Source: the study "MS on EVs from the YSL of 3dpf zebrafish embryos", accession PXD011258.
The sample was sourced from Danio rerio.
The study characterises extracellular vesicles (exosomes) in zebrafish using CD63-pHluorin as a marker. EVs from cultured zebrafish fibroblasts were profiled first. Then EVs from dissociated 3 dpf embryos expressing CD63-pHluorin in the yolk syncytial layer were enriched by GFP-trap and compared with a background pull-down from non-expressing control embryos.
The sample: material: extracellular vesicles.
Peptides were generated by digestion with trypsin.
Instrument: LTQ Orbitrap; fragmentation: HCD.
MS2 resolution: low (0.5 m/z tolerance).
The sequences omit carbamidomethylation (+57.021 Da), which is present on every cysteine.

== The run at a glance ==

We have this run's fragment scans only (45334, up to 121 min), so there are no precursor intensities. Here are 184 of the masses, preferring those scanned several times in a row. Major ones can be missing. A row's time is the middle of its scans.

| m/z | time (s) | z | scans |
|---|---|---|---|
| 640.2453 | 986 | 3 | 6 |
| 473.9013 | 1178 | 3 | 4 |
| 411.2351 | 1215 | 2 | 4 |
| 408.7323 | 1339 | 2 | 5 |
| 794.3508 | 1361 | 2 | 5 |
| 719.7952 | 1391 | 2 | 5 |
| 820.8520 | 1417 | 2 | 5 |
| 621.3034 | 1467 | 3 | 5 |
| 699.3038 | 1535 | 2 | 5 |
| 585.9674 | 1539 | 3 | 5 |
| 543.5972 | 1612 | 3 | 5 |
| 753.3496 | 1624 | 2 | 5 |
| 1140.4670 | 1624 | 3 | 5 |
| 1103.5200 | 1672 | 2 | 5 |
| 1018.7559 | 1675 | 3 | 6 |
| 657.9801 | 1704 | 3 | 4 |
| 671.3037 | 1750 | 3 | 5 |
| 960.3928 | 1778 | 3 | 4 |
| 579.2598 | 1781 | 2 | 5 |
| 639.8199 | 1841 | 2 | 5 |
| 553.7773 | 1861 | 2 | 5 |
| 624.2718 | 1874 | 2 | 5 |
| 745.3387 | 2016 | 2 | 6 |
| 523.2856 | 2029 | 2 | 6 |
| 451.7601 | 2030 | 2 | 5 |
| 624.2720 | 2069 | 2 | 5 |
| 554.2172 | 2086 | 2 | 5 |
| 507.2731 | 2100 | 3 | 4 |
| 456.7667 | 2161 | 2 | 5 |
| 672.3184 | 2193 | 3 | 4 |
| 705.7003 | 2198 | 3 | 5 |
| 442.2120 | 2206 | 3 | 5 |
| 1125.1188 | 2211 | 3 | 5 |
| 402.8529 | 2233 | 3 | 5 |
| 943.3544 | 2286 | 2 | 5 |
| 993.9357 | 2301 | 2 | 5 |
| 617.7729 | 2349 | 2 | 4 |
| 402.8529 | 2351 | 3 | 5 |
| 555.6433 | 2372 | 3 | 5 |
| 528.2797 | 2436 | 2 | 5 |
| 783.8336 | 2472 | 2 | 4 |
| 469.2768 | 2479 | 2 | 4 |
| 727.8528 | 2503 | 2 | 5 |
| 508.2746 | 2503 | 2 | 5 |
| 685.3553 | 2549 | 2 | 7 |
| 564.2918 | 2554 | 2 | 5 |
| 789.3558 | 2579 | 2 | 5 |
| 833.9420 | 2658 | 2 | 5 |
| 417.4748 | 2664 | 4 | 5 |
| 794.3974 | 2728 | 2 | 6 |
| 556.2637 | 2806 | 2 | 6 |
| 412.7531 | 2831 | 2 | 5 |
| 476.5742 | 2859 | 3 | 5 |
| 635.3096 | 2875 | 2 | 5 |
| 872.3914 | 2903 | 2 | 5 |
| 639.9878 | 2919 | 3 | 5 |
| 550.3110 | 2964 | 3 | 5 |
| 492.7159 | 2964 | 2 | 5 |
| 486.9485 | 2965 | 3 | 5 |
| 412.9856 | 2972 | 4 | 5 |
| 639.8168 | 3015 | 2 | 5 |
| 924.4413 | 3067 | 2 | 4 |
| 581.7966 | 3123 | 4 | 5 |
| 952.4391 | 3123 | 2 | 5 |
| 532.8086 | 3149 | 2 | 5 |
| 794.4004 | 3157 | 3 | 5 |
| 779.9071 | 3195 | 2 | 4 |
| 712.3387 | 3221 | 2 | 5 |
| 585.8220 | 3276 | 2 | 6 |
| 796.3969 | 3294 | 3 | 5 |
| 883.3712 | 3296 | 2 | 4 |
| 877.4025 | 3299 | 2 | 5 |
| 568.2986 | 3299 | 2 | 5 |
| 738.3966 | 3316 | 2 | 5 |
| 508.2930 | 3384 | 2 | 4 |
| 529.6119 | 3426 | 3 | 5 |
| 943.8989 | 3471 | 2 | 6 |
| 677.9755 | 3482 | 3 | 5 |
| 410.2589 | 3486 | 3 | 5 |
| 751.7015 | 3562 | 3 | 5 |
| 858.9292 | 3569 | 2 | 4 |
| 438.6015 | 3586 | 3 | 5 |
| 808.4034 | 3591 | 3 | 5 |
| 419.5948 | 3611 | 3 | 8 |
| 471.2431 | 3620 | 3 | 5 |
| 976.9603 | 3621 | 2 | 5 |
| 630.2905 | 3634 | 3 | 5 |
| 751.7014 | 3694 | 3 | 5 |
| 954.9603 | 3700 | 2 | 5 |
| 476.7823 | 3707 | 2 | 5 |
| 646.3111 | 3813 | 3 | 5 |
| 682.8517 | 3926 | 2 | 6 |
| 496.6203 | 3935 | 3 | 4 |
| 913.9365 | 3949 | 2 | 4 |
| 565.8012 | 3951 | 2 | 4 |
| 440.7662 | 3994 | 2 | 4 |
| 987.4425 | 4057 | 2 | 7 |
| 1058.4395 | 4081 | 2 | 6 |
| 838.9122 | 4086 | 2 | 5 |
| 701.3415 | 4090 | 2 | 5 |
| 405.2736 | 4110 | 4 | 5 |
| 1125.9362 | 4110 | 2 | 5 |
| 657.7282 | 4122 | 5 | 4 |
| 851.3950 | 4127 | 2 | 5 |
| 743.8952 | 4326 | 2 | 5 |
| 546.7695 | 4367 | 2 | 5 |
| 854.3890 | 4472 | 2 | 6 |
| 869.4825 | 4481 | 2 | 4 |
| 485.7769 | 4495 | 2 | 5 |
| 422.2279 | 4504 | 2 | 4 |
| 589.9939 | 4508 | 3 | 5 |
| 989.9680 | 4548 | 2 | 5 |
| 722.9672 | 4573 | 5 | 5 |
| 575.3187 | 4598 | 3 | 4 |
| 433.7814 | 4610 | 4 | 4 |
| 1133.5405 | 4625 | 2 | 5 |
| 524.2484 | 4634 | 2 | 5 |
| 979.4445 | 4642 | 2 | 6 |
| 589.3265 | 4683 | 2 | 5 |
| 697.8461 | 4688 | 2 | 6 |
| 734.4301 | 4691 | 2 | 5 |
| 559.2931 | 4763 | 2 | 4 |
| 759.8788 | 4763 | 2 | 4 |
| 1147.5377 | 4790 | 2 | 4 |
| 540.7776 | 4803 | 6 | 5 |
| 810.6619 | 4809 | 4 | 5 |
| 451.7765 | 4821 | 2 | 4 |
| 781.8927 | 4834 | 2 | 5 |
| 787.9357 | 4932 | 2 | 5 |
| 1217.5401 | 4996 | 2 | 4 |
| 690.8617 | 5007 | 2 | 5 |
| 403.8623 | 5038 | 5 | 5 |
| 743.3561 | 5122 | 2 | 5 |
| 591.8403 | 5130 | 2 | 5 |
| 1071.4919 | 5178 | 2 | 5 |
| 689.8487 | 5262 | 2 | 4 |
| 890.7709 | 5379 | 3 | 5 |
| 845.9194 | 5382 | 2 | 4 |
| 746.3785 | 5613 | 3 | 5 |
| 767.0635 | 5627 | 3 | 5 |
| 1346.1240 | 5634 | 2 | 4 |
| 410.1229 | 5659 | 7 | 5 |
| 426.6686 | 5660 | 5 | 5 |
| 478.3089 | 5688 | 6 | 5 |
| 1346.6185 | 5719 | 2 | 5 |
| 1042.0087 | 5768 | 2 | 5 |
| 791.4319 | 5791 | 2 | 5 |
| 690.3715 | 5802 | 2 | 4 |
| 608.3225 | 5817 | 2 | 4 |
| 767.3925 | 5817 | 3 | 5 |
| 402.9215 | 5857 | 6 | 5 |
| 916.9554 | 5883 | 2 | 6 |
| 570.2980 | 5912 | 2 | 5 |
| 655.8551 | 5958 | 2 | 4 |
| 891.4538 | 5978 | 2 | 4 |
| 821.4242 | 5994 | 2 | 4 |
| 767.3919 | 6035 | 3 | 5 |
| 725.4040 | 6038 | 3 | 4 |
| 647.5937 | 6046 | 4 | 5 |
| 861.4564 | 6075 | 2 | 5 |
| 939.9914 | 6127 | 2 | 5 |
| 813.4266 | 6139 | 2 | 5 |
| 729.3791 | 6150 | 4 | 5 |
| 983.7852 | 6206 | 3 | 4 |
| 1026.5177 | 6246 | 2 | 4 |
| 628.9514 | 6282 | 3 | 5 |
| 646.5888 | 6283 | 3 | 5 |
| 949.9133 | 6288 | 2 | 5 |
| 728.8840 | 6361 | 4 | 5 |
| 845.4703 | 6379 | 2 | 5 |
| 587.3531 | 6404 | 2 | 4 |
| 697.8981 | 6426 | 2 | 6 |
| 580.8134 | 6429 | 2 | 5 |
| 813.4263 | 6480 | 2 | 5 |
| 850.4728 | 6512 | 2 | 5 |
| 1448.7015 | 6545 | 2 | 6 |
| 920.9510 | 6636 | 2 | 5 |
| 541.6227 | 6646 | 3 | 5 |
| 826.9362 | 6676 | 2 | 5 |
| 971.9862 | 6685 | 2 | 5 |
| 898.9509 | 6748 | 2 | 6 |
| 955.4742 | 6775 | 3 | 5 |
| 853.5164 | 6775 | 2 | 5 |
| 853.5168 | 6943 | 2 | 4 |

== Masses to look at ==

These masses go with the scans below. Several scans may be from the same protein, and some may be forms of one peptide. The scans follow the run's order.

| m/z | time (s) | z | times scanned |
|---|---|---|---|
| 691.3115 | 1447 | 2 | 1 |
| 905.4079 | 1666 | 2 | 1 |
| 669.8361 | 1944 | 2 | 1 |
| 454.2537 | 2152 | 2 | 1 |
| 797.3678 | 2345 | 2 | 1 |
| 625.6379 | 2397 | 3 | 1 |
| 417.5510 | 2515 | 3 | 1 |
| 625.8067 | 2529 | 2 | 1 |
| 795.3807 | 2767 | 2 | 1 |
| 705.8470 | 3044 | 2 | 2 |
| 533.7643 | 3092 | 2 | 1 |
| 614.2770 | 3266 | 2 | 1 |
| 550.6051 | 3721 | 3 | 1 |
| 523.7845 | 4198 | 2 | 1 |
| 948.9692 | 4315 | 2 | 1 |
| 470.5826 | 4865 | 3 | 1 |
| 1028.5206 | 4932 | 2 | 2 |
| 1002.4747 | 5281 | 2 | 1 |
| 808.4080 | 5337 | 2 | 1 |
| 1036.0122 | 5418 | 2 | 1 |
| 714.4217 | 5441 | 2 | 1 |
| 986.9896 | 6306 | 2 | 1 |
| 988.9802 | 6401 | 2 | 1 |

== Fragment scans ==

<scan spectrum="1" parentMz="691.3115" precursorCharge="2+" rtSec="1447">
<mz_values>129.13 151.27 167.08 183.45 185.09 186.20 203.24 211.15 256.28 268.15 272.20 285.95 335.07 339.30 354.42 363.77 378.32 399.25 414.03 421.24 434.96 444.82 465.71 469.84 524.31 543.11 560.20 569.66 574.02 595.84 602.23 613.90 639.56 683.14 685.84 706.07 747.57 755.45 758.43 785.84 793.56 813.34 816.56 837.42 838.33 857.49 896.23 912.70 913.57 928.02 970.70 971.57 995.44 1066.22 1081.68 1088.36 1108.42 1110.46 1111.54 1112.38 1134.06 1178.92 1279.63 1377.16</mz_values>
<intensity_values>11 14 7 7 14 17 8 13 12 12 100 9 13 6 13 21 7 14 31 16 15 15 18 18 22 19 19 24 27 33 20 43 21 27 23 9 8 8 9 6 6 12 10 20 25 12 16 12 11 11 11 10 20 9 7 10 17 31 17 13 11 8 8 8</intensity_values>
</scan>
ID: DSAPVVECHDPR (prob. 99%)
Matched peaks: 272.20 = y2, 524.31 = y4, 813.34 = y6, 1108.42 = y9, 995.44 = b9, 1110.46 = b10, 185.09 = b2-18, 1111.54 = b10 iso1

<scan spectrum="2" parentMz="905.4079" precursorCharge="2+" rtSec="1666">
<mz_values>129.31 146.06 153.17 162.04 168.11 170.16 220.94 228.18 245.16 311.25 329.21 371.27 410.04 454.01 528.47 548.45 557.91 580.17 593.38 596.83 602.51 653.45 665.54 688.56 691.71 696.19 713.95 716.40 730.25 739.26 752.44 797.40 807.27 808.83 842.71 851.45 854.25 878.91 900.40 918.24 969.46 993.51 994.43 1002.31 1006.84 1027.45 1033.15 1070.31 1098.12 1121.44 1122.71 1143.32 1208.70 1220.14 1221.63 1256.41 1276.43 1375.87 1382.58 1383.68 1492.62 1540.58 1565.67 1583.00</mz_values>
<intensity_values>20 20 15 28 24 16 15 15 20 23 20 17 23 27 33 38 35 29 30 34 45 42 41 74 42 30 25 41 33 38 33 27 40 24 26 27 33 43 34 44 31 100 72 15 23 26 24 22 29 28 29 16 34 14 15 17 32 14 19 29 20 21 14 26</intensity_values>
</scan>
ID: VQTVSSSGAPVECNSCK (prob. 80%); or anything else (prob. 20%)
Matched peaks: 797.40 = y6, 993.51 = y8, 1121.44 = y10, 1208.70 = y11, 1382.58 = y13, 1583.00 = y15, 228.18 = b2, 329.21 = b3, 602.51 = b6, 129.31 = y1-18, 311.25 = b3-18, 994.43 = y8 iso1

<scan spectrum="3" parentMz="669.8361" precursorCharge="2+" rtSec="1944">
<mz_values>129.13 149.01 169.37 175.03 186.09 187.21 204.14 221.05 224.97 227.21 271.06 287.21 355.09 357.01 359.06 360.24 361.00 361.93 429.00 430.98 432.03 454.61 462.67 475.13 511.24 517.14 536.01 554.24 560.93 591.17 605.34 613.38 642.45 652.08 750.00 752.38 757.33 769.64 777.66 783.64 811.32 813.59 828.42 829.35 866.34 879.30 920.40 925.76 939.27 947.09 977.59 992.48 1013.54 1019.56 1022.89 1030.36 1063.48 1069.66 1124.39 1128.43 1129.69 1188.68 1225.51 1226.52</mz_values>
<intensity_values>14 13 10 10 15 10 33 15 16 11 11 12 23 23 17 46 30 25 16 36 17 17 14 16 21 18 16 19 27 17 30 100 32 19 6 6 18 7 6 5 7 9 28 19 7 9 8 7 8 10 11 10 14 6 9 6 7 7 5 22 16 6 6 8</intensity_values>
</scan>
ID: LPDGQADGGPGAVGK (prob. 99%)
Matched peaks: 204.14 = y2, 642.45 = y8, 757.33 = y9, 828.42 = y10, 1013.54 = y12, 1128.43 = y13, 1225.51 = y14, 613.38 = y14^2+, 511.24 = b5, 811.32 = b9, 129.13 = y1-18, 186.09 = y2-18, 1019.56 = b12-17, 554.24 = a6

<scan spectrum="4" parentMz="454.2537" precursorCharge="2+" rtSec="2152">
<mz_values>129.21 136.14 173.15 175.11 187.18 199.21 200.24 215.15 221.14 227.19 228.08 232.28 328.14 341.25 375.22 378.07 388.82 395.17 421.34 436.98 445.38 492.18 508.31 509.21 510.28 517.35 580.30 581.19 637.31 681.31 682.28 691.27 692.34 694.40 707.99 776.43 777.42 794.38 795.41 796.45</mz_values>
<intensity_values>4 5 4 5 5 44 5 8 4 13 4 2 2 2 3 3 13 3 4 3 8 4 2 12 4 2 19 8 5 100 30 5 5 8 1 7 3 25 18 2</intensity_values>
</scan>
ID: ILTANYGR (prob. 99%)
Matched peaks: 175.11 = y1, 232.28 = y2, 395.17 = y3, 509.21 = y4, 580.30 = y5, 681.31 = y6, 341.25 = y6^2+, 794.38 = y7, 227.19 = b2, 328.14 = b3, 215.15 = y2-17, 492.18 = y4-17, 776.43 = y7-18, 388.82 = y7-18^2+, 199.21 = a2, 445.38 = p-18^2+, 136.14 = imm Y, 510.28 = y4 iso1, 581.19 = y5 iso1, 682.28 = y6 iso1

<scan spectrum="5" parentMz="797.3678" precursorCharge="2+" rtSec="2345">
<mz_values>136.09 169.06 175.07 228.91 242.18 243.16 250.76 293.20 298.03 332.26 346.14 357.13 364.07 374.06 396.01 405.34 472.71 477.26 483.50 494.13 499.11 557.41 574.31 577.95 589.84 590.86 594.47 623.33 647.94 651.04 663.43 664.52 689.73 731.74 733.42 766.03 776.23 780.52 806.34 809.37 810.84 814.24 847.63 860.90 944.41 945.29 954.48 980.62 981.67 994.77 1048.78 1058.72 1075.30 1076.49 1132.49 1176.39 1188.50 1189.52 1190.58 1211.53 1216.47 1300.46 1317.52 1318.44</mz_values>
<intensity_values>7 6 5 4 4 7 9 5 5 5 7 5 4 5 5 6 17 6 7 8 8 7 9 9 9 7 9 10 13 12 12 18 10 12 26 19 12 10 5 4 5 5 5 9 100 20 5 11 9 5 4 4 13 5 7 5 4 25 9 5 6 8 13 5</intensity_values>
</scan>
ID: LYQGGMPAGGCGAQAR (prob. 99%)
Matched peaks: 175.07 = y1, 374.06 = y3, 776.23 = y8, 944.41 = y10, 472.71 = y10^2+, 1189.52 = y13, 1317.52 = y14, 357.13 = y3-17, 1300.46 = y14-17, 1075.30 = y11 or b11-17, 136.09 = imm Y, 945.29 = y10 iso1, 1190.58 = y13 iso1, 1318.44 = y14 iso1

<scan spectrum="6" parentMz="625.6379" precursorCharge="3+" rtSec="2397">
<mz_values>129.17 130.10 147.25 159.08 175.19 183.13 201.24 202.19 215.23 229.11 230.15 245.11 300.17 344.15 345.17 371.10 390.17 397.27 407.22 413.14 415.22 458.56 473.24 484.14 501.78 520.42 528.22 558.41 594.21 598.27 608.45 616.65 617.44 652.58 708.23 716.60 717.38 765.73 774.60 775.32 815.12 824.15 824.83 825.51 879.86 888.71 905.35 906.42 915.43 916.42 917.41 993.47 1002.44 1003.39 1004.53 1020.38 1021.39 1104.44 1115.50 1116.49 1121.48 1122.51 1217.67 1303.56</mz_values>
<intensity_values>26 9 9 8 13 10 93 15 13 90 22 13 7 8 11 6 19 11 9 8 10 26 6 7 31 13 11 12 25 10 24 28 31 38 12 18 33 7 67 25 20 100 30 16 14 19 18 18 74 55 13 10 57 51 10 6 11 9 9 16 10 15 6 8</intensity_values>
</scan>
ID: VEVDESTLSPEEQKER (prob. 99%)
Matched peaks: 175.19 = y1, 345.17 = y5^2+, 915.43 = y7, 1002.44 = y8, 501.78 = y8^2+, 1115.50 = y9, 558.41 = y9^2+, 1303.56 = y11, 652.58 = y11^2+, 774.60 = y13^2+, 824.15 = y14^2+, 888.71 = y15^2+, 229.11 = b2, 594.21 = b11^2+, 520.42 = b10-18^2+, 201.24 = a2, 300.17 = a3, 415.22 = y3-17 or a4, 916.42 = y7 iso1

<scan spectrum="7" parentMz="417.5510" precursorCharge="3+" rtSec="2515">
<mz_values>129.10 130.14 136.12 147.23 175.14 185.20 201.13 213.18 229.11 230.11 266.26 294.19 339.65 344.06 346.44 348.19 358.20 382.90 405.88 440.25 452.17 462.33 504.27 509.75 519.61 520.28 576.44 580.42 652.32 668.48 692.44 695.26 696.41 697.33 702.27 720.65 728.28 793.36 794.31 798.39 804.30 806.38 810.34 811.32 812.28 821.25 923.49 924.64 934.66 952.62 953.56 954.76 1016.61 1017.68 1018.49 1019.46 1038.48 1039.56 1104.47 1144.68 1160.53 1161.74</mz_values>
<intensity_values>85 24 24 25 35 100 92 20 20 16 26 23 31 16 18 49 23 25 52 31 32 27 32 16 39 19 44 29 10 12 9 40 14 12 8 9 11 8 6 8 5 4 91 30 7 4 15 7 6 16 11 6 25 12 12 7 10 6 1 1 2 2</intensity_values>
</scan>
ID: VLDIDDKNYR (prob. 99%)
Matched peaks: 175.14 = y1, 452.17 = y3, 580.42 = y4, 695.26 = y5, 348.19 = y5^2+, 810.34 = y6, 405.88 = y6^2+, 923.49 = y7, 462.33 = y7^2+, 1038.48 = y8, 519.61 = y8^2+, 576.44 = y9^2+, 213.18 = b2, 793.36 = y6-17, 185.20 = a2, 136.12 = imm Y, 696.41 = y5 iso1, 811.32 = y6 iso1, 924.64 = y7 iso1, 1039.56 = y8 iso1

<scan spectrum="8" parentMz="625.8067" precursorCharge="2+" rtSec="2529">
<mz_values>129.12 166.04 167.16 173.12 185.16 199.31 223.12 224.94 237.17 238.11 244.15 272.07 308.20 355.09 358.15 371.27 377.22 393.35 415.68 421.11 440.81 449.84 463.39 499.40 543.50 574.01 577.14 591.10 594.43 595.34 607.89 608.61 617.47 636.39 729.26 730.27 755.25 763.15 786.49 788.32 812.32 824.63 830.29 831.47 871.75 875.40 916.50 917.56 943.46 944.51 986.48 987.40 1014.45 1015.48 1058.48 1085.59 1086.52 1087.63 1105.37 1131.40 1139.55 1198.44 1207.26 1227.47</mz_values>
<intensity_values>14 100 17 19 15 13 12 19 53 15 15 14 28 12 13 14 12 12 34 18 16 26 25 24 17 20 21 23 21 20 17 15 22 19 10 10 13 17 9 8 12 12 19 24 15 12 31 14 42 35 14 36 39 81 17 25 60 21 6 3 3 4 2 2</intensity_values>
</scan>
ID: REELSNTLAAM[+15.9949] (prob. 99%)
Matched peaks: 166.04 = y1, 237.17 = y2, 308.20 = y3, 421.11 = y4, 636.39 = y6, 729.26 = b6, 830.29 = b7, 943.46 = b8, 1014.45 = b9, 1085.59 = b10, 543.50 = b10^2+, 812.32 = b7-18, 129.12 = a1

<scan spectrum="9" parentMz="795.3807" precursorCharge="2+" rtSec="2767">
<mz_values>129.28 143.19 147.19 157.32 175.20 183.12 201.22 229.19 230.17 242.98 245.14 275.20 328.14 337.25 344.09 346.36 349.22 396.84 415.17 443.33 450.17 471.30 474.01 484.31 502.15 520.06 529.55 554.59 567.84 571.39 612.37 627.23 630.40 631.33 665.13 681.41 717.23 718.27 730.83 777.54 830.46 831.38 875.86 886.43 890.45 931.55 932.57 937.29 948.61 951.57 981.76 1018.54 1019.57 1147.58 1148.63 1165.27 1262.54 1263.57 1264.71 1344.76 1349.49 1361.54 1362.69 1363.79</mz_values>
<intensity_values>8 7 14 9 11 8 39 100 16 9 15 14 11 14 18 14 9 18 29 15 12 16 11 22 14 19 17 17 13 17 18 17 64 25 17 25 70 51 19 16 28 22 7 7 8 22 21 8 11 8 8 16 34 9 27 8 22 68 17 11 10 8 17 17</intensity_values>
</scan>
Compared with scan 6, the neutral mass is about 285.15 Da lighter. The peaks in common include that scan's b2. Moved by the same mass, divided by the ion's charge: that scan's y7 to 630.40 (y5 here), y8 to 717.23 (y6 here), y9 to 830.46 (y7 here), y11 to 1018.54 (y9 here), y14^2+ to 681.41 (y12^2+ here).
ID: VEVDESTLSPEEQK (prob. 99%)
Matched peaks: 147.19 = y1, 275.20 = y2, 630.40 = y5, 717.23 = y6, 830.46 = y7, 931.55 = y8, 1018.54 = y9, 1147.58 = y10, 1262.54 = y11, 1361.54 = y12, 681.41 = y12^2+, 229.19 = b2, 328.14 = b3, 443.33 = b4, 129.28 = y1-18, 612.37 = y5-18, 201.22 = a2, 415.17 = a4

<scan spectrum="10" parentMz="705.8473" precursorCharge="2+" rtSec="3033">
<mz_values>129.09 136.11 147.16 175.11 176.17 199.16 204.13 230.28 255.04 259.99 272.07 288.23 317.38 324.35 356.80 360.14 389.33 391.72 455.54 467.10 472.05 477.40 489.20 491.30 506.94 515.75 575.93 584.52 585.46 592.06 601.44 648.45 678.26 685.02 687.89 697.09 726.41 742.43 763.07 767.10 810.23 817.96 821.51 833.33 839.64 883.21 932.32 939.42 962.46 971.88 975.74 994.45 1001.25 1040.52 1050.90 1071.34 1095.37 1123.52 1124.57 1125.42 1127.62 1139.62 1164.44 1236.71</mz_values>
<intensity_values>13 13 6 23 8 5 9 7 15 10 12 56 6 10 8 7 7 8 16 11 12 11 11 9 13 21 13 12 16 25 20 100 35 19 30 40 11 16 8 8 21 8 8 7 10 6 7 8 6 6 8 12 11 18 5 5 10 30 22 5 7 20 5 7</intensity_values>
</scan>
ID: DRVTEYTEELR (prob. 99%)
Matched peaks: 175.11 = y1, 288.23 = y2, 324.35 = y5^2+, 939.42 = y7, 1040.52 = y8, 1139.62 = y9, 648.45 = y10^2+, 272.07 = b2, 601.44 = b5, 994.45 = b8, 1123.52 = b9, 1236.71 = b10, 255.04 = b2-17, 697.09 = p-18^2+, 136.11 = imm Y, 1124.57 = b9 iso1

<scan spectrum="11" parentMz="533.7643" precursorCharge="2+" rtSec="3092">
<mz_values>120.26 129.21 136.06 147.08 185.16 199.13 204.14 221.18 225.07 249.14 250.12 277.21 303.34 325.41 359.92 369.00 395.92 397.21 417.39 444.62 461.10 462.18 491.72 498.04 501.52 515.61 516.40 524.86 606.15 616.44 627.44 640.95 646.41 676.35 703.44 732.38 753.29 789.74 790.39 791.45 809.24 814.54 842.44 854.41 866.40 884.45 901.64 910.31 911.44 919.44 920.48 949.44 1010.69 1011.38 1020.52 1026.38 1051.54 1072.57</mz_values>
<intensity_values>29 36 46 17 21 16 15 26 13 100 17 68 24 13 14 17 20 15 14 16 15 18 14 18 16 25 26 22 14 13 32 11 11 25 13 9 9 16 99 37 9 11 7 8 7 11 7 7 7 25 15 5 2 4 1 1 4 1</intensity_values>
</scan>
ID: M[+15.9949]ESKNGKEK (prob. 99%)
Matched peaks: 147.08 = y1, 461.10 = y4, 703.44 = y6, 790.39 = y7, 395.92 = y7^2+, 919.44 = y8, 277.21 = b2, 606.15 = b5, 129.21 = y1-18, 901.64 = y8-18, 249.14 = a2, 524.86 = p-18^2+, 791.45 = y7 iso1

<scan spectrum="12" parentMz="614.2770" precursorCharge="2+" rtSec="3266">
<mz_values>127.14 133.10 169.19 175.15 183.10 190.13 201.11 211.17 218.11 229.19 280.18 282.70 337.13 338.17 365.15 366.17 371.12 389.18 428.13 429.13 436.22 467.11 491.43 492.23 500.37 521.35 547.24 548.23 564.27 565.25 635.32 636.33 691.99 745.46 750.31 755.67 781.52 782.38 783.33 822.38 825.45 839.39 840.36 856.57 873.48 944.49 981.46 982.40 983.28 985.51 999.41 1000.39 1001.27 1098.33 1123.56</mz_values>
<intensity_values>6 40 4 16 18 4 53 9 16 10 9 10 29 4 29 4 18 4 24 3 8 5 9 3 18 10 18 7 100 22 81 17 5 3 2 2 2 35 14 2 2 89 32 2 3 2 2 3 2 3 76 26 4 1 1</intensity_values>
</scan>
ID: EVCGFAPYER (prob. 99%)
Matched peaks: 175.15 = y1, 467.11 = y3, 564.27 = y4, 635.32 = y5, 782.38 = y6, 839.39 = y7, 999.41 = y8, 500.37 = y8^2+, 229.19 = b2, 389.18 = b3, 547.24 = y4-17, 822.38 = y7-17, 981.46 = y8-18, 982.40 = y8-17, 491.43 = y8-18^2+, 211.17 = b2-18, 371.12 = b3-18, 428.13 = b4-18, 201.11 = a2, 548.23 = y4-17 iso1, 565.25 = y4 iso1, 636.33 = y5 iso1, 783.33 = y6 iso1, 840.36 = y7 iso1, 983.28 = y8-17 iso1, 1000.39 = y8 iso1

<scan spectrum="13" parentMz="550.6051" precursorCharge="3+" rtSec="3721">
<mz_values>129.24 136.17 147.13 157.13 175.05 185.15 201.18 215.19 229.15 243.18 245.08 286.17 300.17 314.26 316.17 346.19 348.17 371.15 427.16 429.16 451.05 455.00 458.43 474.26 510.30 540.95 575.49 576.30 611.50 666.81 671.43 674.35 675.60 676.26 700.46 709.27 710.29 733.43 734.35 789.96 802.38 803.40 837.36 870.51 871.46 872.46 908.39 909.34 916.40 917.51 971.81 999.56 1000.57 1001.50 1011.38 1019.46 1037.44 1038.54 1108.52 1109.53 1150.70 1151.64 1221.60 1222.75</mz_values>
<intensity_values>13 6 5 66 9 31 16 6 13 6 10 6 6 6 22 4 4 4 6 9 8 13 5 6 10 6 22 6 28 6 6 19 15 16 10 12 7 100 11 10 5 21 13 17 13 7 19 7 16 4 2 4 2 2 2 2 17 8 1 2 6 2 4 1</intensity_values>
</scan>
ID: ALDEALEAKEEFER (prob. 99%)
Matched peaks: 175.05 = y1, 709.27 = y5, 837.36 = y6, 908.39 = y7, 455.00 = y7^2+, 1037.44 = y8, 1221.60 = y10, 611.50 = y10^2+, 676.26 = y11^2+, 733.43 = y12^2+, 789.96 = y13^2+, 185.15 = b2, 300.17 = b3, 429.16 = b4, 286.17 = y2-18, 1019.46 = y8-18, 510.30 = y8-18^2+, 666.81 = y11-18^2+, 157.13 = a2, 909.34 = y7 iso1, 1038.54 = y8 iso1, 1222.75 = y10 iso1

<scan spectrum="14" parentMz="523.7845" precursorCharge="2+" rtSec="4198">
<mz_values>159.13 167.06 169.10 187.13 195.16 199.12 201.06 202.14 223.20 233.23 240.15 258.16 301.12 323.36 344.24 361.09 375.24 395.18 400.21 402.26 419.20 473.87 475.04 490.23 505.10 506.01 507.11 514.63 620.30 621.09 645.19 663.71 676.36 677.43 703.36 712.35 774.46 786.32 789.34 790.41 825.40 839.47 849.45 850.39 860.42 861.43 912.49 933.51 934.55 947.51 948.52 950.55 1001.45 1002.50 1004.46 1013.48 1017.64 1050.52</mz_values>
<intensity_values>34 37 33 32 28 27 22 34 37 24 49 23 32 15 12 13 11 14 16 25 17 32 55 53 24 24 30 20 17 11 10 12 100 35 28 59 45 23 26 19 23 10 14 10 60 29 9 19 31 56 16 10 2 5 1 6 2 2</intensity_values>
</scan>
ID: VSALWESVR (prob. 99%)
Matched peaks: 361.09 = y3, 490.23 = y4, 676.36 = y5, 789.34 = y6, 395.18 = y6^2+, 860.42 = y7, 947.51 = y8, 187.13 = b2, 258.16 = b3, 344.24 = y3-17, 169.10 = b2-18, 240.15 = b3-18, 514.63 = p-18^2+, 677.43 = y5 iso1, 861.43 = y7 iso1, 948.52 = y8 iso1

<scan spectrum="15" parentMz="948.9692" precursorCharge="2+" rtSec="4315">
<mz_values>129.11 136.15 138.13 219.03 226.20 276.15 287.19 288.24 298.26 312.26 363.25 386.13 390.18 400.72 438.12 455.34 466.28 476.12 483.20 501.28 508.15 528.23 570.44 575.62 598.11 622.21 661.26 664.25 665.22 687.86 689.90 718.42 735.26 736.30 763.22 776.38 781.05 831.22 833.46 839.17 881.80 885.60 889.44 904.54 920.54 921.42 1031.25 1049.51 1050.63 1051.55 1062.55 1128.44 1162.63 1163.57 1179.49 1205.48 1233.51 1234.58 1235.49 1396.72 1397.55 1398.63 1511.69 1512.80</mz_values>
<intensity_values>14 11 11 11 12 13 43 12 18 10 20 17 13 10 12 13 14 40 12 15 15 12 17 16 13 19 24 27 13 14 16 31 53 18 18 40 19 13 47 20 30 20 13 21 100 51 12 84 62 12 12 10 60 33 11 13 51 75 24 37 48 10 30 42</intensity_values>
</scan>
ID: TGQVDYALESGGGSVLSTR (prob. 99%)
Matched peaks: 276.15 = y2, 363.25 = y3, 476.12 = y4, 776.38 = y8, 833.46 = y9, 920.54 = y10, 1049.51 = y11, 1162.63 = y12, 1233.51 = y13, 1396.72 = y14, 1511.69 = y15, 287.19 = b3, 386.13 = b4, 501.28 = b5, 664.25 = b6, 735.26 = b7, 889.44 = y18-18^2+, 483.20 = b5-18, 831.22 = b8-17, 136.15 = imm Y, 665.22 = b6 iso1, 736.30 = b7 iso1, 921.42 = y10 iso1, 1050.63 = y11 iso1, 1163.57 = y12 iso1

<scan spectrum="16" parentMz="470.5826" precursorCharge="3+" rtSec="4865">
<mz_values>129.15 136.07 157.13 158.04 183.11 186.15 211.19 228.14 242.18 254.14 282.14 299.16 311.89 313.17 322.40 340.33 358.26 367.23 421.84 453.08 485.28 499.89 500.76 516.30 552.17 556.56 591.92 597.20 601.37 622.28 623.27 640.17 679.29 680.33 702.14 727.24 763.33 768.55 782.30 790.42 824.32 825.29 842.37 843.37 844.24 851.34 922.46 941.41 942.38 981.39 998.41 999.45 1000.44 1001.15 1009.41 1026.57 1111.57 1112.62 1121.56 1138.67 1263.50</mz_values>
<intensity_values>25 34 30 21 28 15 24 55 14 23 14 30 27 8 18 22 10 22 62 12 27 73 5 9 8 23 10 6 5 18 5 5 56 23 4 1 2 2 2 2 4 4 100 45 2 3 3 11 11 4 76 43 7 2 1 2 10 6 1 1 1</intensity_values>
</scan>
ID: LNALGVYGHYFR (prob. 99%)
Matched peaks: 485.28 = y3, 622.28 = y4, 311.89 = y4^2+, 679.29 = y5, 340.33 = y5^2+, 842.37 = y6, 421.84 = y6^2+, 941.41 = y7, 998.41 = y8, 499.89 = y8^2+, 1111.57 = y9, 556.56 = y9^2+, 591.92 = y10^2+, 228.14 = b2, 299.16 = b3, 157.13 = y1-18, 825.29 = y6-17, 981.39 = y8-17, 282.14 = b3-17, 136.07 = imm Y, 623.27 = y4 iso1, 680.33 = y5 iso1, 843.37 = y6 iso1, 999.45 = y8 iso1, 1112.62 = y9 iso1

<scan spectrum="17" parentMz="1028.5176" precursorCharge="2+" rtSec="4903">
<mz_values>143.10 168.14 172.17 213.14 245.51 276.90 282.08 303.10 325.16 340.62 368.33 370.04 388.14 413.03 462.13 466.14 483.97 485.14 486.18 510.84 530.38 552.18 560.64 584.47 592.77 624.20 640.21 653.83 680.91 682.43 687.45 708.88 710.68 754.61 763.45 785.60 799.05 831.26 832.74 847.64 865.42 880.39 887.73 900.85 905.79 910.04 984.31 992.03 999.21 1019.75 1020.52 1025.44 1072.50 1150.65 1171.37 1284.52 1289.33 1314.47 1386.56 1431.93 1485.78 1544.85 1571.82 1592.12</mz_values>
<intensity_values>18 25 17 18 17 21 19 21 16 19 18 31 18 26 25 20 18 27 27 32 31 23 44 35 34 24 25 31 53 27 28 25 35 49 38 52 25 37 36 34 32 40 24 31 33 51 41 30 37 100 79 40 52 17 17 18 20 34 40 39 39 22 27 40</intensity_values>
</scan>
ID: unidentified

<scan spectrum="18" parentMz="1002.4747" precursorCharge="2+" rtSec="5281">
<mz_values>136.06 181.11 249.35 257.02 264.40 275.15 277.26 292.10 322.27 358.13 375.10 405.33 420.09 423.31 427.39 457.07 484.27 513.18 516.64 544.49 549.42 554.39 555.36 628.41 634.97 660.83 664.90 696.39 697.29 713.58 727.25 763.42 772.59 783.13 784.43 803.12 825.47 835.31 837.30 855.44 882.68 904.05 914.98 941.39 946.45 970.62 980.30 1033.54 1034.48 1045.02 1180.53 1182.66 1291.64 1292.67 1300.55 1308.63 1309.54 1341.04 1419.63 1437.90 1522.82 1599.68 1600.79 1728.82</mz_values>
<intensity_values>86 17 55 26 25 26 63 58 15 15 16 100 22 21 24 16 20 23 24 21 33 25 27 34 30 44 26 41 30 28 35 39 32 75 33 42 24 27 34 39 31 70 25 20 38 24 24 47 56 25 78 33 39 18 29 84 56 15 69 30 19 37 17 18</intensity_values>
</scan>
ID: IYQYQQFSYSFSSVEK (prob. 99%)
Matched peaks: 375.10 = y3, 549.42 = y5, 783.13 = y7, 946.45 = y8, 1033.54 = y9, 1180.53 = y10, 1308.63 = y11, 1599.68 = y13, 277.26 = b2, 405.33 = b3, 1728.82 = b14, 358.13 = y3-17, 249.35 = a2, 696.39 = y6 or b5, 1291.64 = b10-17 or y11-17, 136.06 = imm Y, 1309.54 = y11 iso1, 1600.79 = y13 iso1

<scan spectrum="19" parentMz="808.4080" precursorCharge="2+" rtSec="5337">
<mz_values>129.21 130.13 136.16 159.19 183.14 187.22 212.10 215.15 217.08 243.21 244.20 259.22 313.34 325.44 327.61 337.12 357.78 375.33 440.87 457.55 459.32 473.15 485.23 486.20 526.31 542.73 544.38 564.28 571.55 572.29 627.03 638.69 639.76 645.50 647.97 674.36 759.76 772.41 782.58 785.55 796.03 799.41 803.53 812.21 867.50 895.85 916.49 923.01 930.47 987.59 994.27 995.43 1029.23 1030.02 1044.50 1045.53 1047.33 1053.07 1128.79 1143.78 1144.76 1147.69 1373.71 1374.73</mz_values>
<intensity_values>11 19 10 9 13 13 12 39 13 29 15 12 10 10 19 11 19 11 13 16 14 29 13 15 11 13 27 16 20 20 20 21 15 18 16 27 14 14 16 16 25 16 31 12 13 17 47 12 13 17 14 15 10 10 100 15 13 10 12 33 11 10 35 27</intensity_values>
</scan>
ID: LEDDVGALEGLEEVK (prob. 99%)
Matched peaks: 375.33 = y3, 674.36 = y6, 803.53 = y7, 916.49 = y8, 987.59 = y9, 1044.50 = y10, 1143.78 = y11, 1373.71 = y13, 243.21 = b2, 473.15 = b4, 572.29 = b5, 129.21 = y1-18, 130.13 = y1-17, 215.15 = a2, 544.38 = a5, 799.41 = p-18^2+, 1045.53 = y10 iso1, 1144.76 = y11 iso1, 1374.73 = y13 iso1

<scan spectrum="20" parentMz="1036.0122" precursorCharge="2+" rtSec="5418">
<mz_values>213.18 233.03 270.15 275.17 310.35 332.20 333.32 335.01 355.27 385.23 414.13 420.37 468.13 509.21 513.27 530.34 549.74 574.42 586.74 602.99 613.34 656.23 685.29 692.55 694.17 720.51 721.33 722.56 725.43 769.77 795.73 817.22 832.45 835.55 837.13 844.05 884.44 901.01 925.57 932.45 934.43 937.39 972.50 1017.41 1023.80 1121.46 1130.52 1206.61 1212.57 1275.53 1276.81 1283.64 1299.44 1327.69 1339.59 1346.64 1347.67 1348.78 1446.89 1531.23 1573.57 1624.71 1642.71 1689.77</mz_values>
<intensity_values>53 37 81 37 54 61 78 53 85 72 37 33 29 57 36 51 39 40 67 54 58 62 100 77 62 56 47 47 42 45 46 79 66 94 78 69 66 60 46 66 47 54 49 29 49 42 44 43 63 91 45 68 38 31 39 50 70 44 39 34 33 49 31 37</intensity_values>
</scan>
ID: IVGLDQVAGM[+15.9949]NETAFGAAYK (prob. 90%)
Matched peaks: 310.35 = y2, 509.21 = y5, 656.23 = y6, 1275.53 = y12, 1346.64 = y13, 1573.57 = y15, 213.18 = b2, 270.15 = b3, 725.43 = b7

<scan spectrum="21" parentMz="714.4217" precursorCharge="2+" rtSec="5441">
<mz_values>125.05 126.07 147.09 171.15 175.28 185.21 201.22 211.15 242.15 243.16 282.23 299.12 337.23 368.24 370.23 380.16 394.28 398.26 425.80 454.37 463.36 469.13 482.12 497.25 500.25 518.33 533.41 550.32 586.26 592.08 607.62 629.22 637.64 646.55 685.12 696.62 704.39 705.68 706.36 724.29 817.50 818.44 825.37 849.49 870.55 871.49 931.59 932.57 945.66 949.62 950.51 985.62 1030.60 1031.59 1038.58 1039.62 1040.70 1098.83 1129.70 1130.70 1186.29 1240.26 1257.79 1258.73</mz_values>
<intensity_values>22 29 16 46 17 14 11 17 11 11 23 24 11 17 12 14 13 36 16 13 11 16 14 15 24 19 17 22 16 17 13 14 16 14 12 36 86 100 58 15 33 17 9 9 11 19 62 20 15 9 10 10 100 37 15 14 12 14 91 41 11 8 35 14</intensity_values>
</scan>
ID: [+42.0106]-KQVVNIPSFVVR (prob. 85%); or anything else (prob. 15%)
Matched peaks: 175.28 = y1, 704.39 = y6, 817.50 = y7, 931.59 = y8, 1030.60 = y9, 1129.70 = y10, 1257.79 = y11, 171.15 = b1, 299.12 = b2, 398.26 = b3, 497.25 = b4, 282.23 = b2-17, 380.16 = b3-18, 1038.58 = b9-17, 370.23 = a3, 705.68 = p-18^2+, 818.44 = y7 iso1, 932.57 = y8 iso1, 1031.59 = y9 iso1, 1130.70 = y10 iso1, 1258.73 = y11 iso1

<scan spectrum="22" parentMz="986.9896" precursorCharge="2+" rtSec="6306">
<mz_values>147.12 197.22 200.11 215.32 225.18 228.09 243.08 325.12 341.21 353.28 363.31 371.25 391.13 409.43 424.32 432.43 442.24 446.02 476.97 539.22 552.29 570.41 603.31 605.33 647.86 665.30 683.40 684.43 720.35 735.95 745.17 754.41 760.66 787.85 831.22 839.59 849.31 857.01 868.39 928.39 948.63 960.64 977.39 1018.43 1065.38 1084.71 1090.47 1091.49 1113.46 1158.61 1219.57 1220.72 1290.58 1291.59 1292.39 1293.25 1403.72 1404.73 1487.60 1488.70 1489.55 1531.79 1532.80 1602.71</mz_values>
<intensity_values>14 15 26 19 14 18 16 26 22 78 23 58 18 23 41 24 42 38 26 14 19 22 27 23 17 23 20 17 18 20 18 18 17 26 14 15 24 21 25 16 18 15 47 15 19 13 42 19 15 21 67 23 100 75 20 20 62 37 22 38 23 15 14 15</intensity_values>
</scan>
ID: ELQAQLAELQEDLESEK (prob. 99%)
Matched peaks: 147.12 = y1, 363.31 = y3, 605.33 = y5, 720.35 = y6, 849.31 = y7, 977.39 = y8, 1090.47 = y9, 1219.57 = y10, 1290.58 = y11, 1403.72 = y12, 1531.79 = y13, 1602.71 = y14, 243.08 = b2, 371.25 = b3, 442.24 = b4, 570.41 = b5, 683.40 = b6, 754.41 = b7, 225.18 = b2-18, 353.28 = b3-18, 424.32 = b4-18, 552.29 = b5-18, 665.30 = b6-18, 1091.49 = y9 iso1, 1220.72 = y10 iso1, 1291.59 = y11 iso1, 1404.73 = y12 iso1, 1532.80 = y13 iso1

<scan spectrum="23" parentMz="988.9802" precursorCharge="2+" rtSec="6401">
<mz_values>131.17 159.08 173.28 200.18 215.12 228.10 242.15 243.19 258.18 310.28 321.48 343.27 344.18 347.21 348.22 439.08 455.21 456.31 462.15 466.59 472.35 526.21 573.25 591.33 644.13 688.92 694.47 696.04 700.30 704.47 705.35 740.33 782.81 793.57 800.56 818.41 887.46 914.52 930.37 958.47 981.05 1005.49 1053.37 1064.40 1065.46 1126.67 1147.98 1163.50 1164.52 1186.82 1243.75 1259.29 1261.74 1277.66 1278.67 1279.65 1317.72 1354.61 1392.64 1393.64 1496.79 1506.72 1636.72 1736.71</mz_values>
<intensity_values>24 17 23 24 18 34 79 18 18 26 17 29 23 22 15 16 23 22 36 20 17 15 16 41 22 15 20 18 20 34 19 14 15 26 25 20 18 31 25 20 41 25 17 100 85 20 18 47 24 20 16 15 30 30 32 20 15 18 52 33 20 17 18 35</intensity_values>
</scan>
ID: IQTELDNVSCLLEDAEK (prob. 99%)
Matched peaks: 347.21 = y3, 462.15 = y4, 591.33 = y5, 704.47 = y6, 1064.40 = y9, 1163.50 = y10, 1277.66 = y11, 1392.64 = y12, 242.15 = b2, 343.27 = b3, 472.35 = b4, 700.30 = b6, 258.18 = y2-18, 800.56 = y7-17, 455.21 = b4-17, 573.25 = y5-18 or y10-18^2+, 705.35 = y6 iso1, 1065.46 = y9 iso1, 1164.52 = y10 iso1, 1393.64 = y12 iso1

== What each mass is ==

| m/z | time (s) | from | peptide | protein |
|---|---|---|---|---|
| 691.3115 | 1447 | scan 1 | DSAPVVECHDPR | pccb |
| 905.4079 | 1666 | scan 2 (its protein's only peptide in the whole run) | VQTVSSSGAPVECNSCK (uncertain) | zmym4.1, if the peptide is right (rests on one peptide) |
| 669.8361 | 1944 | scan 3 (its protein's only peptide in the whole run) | LPDGQADGGPGAVGK | fut8a (rests on one peptide) |
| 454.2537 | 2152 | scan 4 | ILTANYGR | a variant or close relative of si:dkeyp-98a7.7 |
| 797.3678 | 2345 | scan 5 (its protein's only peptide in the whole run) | LYQGGMPAGGCGAQAR | hsp70.3 (rests on one peptide) |
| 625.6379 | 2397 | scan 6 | VEVDESTLSPEEQKER | sf3b1 |
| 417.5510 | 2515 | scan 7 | VLDIDDKNYR | casq2 |
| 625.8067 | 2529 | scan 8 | REELSNTLAAM[+15.9949] | rpl36 |
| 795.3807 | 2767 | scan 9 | VEVDESTLSPEEQK | sf3b1 |
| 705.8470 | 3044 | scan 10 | DRVTEYTEELR | apoea |
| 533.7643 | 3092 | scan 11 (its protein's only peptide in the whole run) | M[+15.9949]ESKNGKEK | Uncharacterized protein (A0AC58HEN0) (rests on one peptide) |
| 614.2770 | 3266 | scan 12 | EVCGFAPYER | rpl36 |
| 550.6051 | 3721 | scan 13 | ALDEALEAKEEFER | myh10 |
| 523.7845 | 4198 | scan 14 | VSALWESVR | sun1b |
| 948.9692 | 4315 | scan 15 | TGQVDYALESGGGSVLSTR | sun1b |
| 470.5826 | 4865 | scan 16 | LNALGVYGHYFR | apoa2 |
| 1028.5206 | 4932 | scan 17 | unlabelled | - |
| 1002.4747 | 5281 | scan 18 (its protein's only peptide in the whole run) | IYQYQQFSYSFSSVEK | pcyox1 (rests on one peptide) |
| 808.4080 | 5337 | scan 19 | LEDDVGALEGLEEVK | myh10 |
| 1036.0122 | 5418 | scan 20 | IVGLDQVAGM[+15.9949]NETAFGAAYK | myh10 |
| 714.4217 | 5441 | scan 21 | [+42.0106]-KQVVNIPSFVVR | rps9 |
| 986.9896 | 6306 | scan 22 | ELQAQLAELQEDLESEK | myh10 |
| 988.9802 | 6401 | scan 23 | IQTELDNVSCLLEDAEK | myh10 |

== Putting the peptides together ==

- Scans 6 and 9: 2 peptides of Splicing factor 3B subunit 1 (sf3b1, F1QQZ1). These scans cover residues 491-506 of its 1315 residues.
- Scans 8 and 12: 2 peptides of Large ribosomal subunit protein eL36 (rpl36, Q6Q415). These scans cover residues 46-55 and 87-97 of its 105 residues.
- Scans 13, 19, 20, 22 and 23: 5 peptides of Myosin-10 isoform X1 (myh10, A0A8M3BA62). These scans cover residues 666-685, 1156-1172, 1326-1342, 1421-1435 and 1532-1545 of its 2014 residues.
- Scans 14 and 15: 2 peptides of SUN domain-containing protein 1 (sun1b, E7EZV6). These scans cover residues 553-561 and 823-841 of its 997 residues.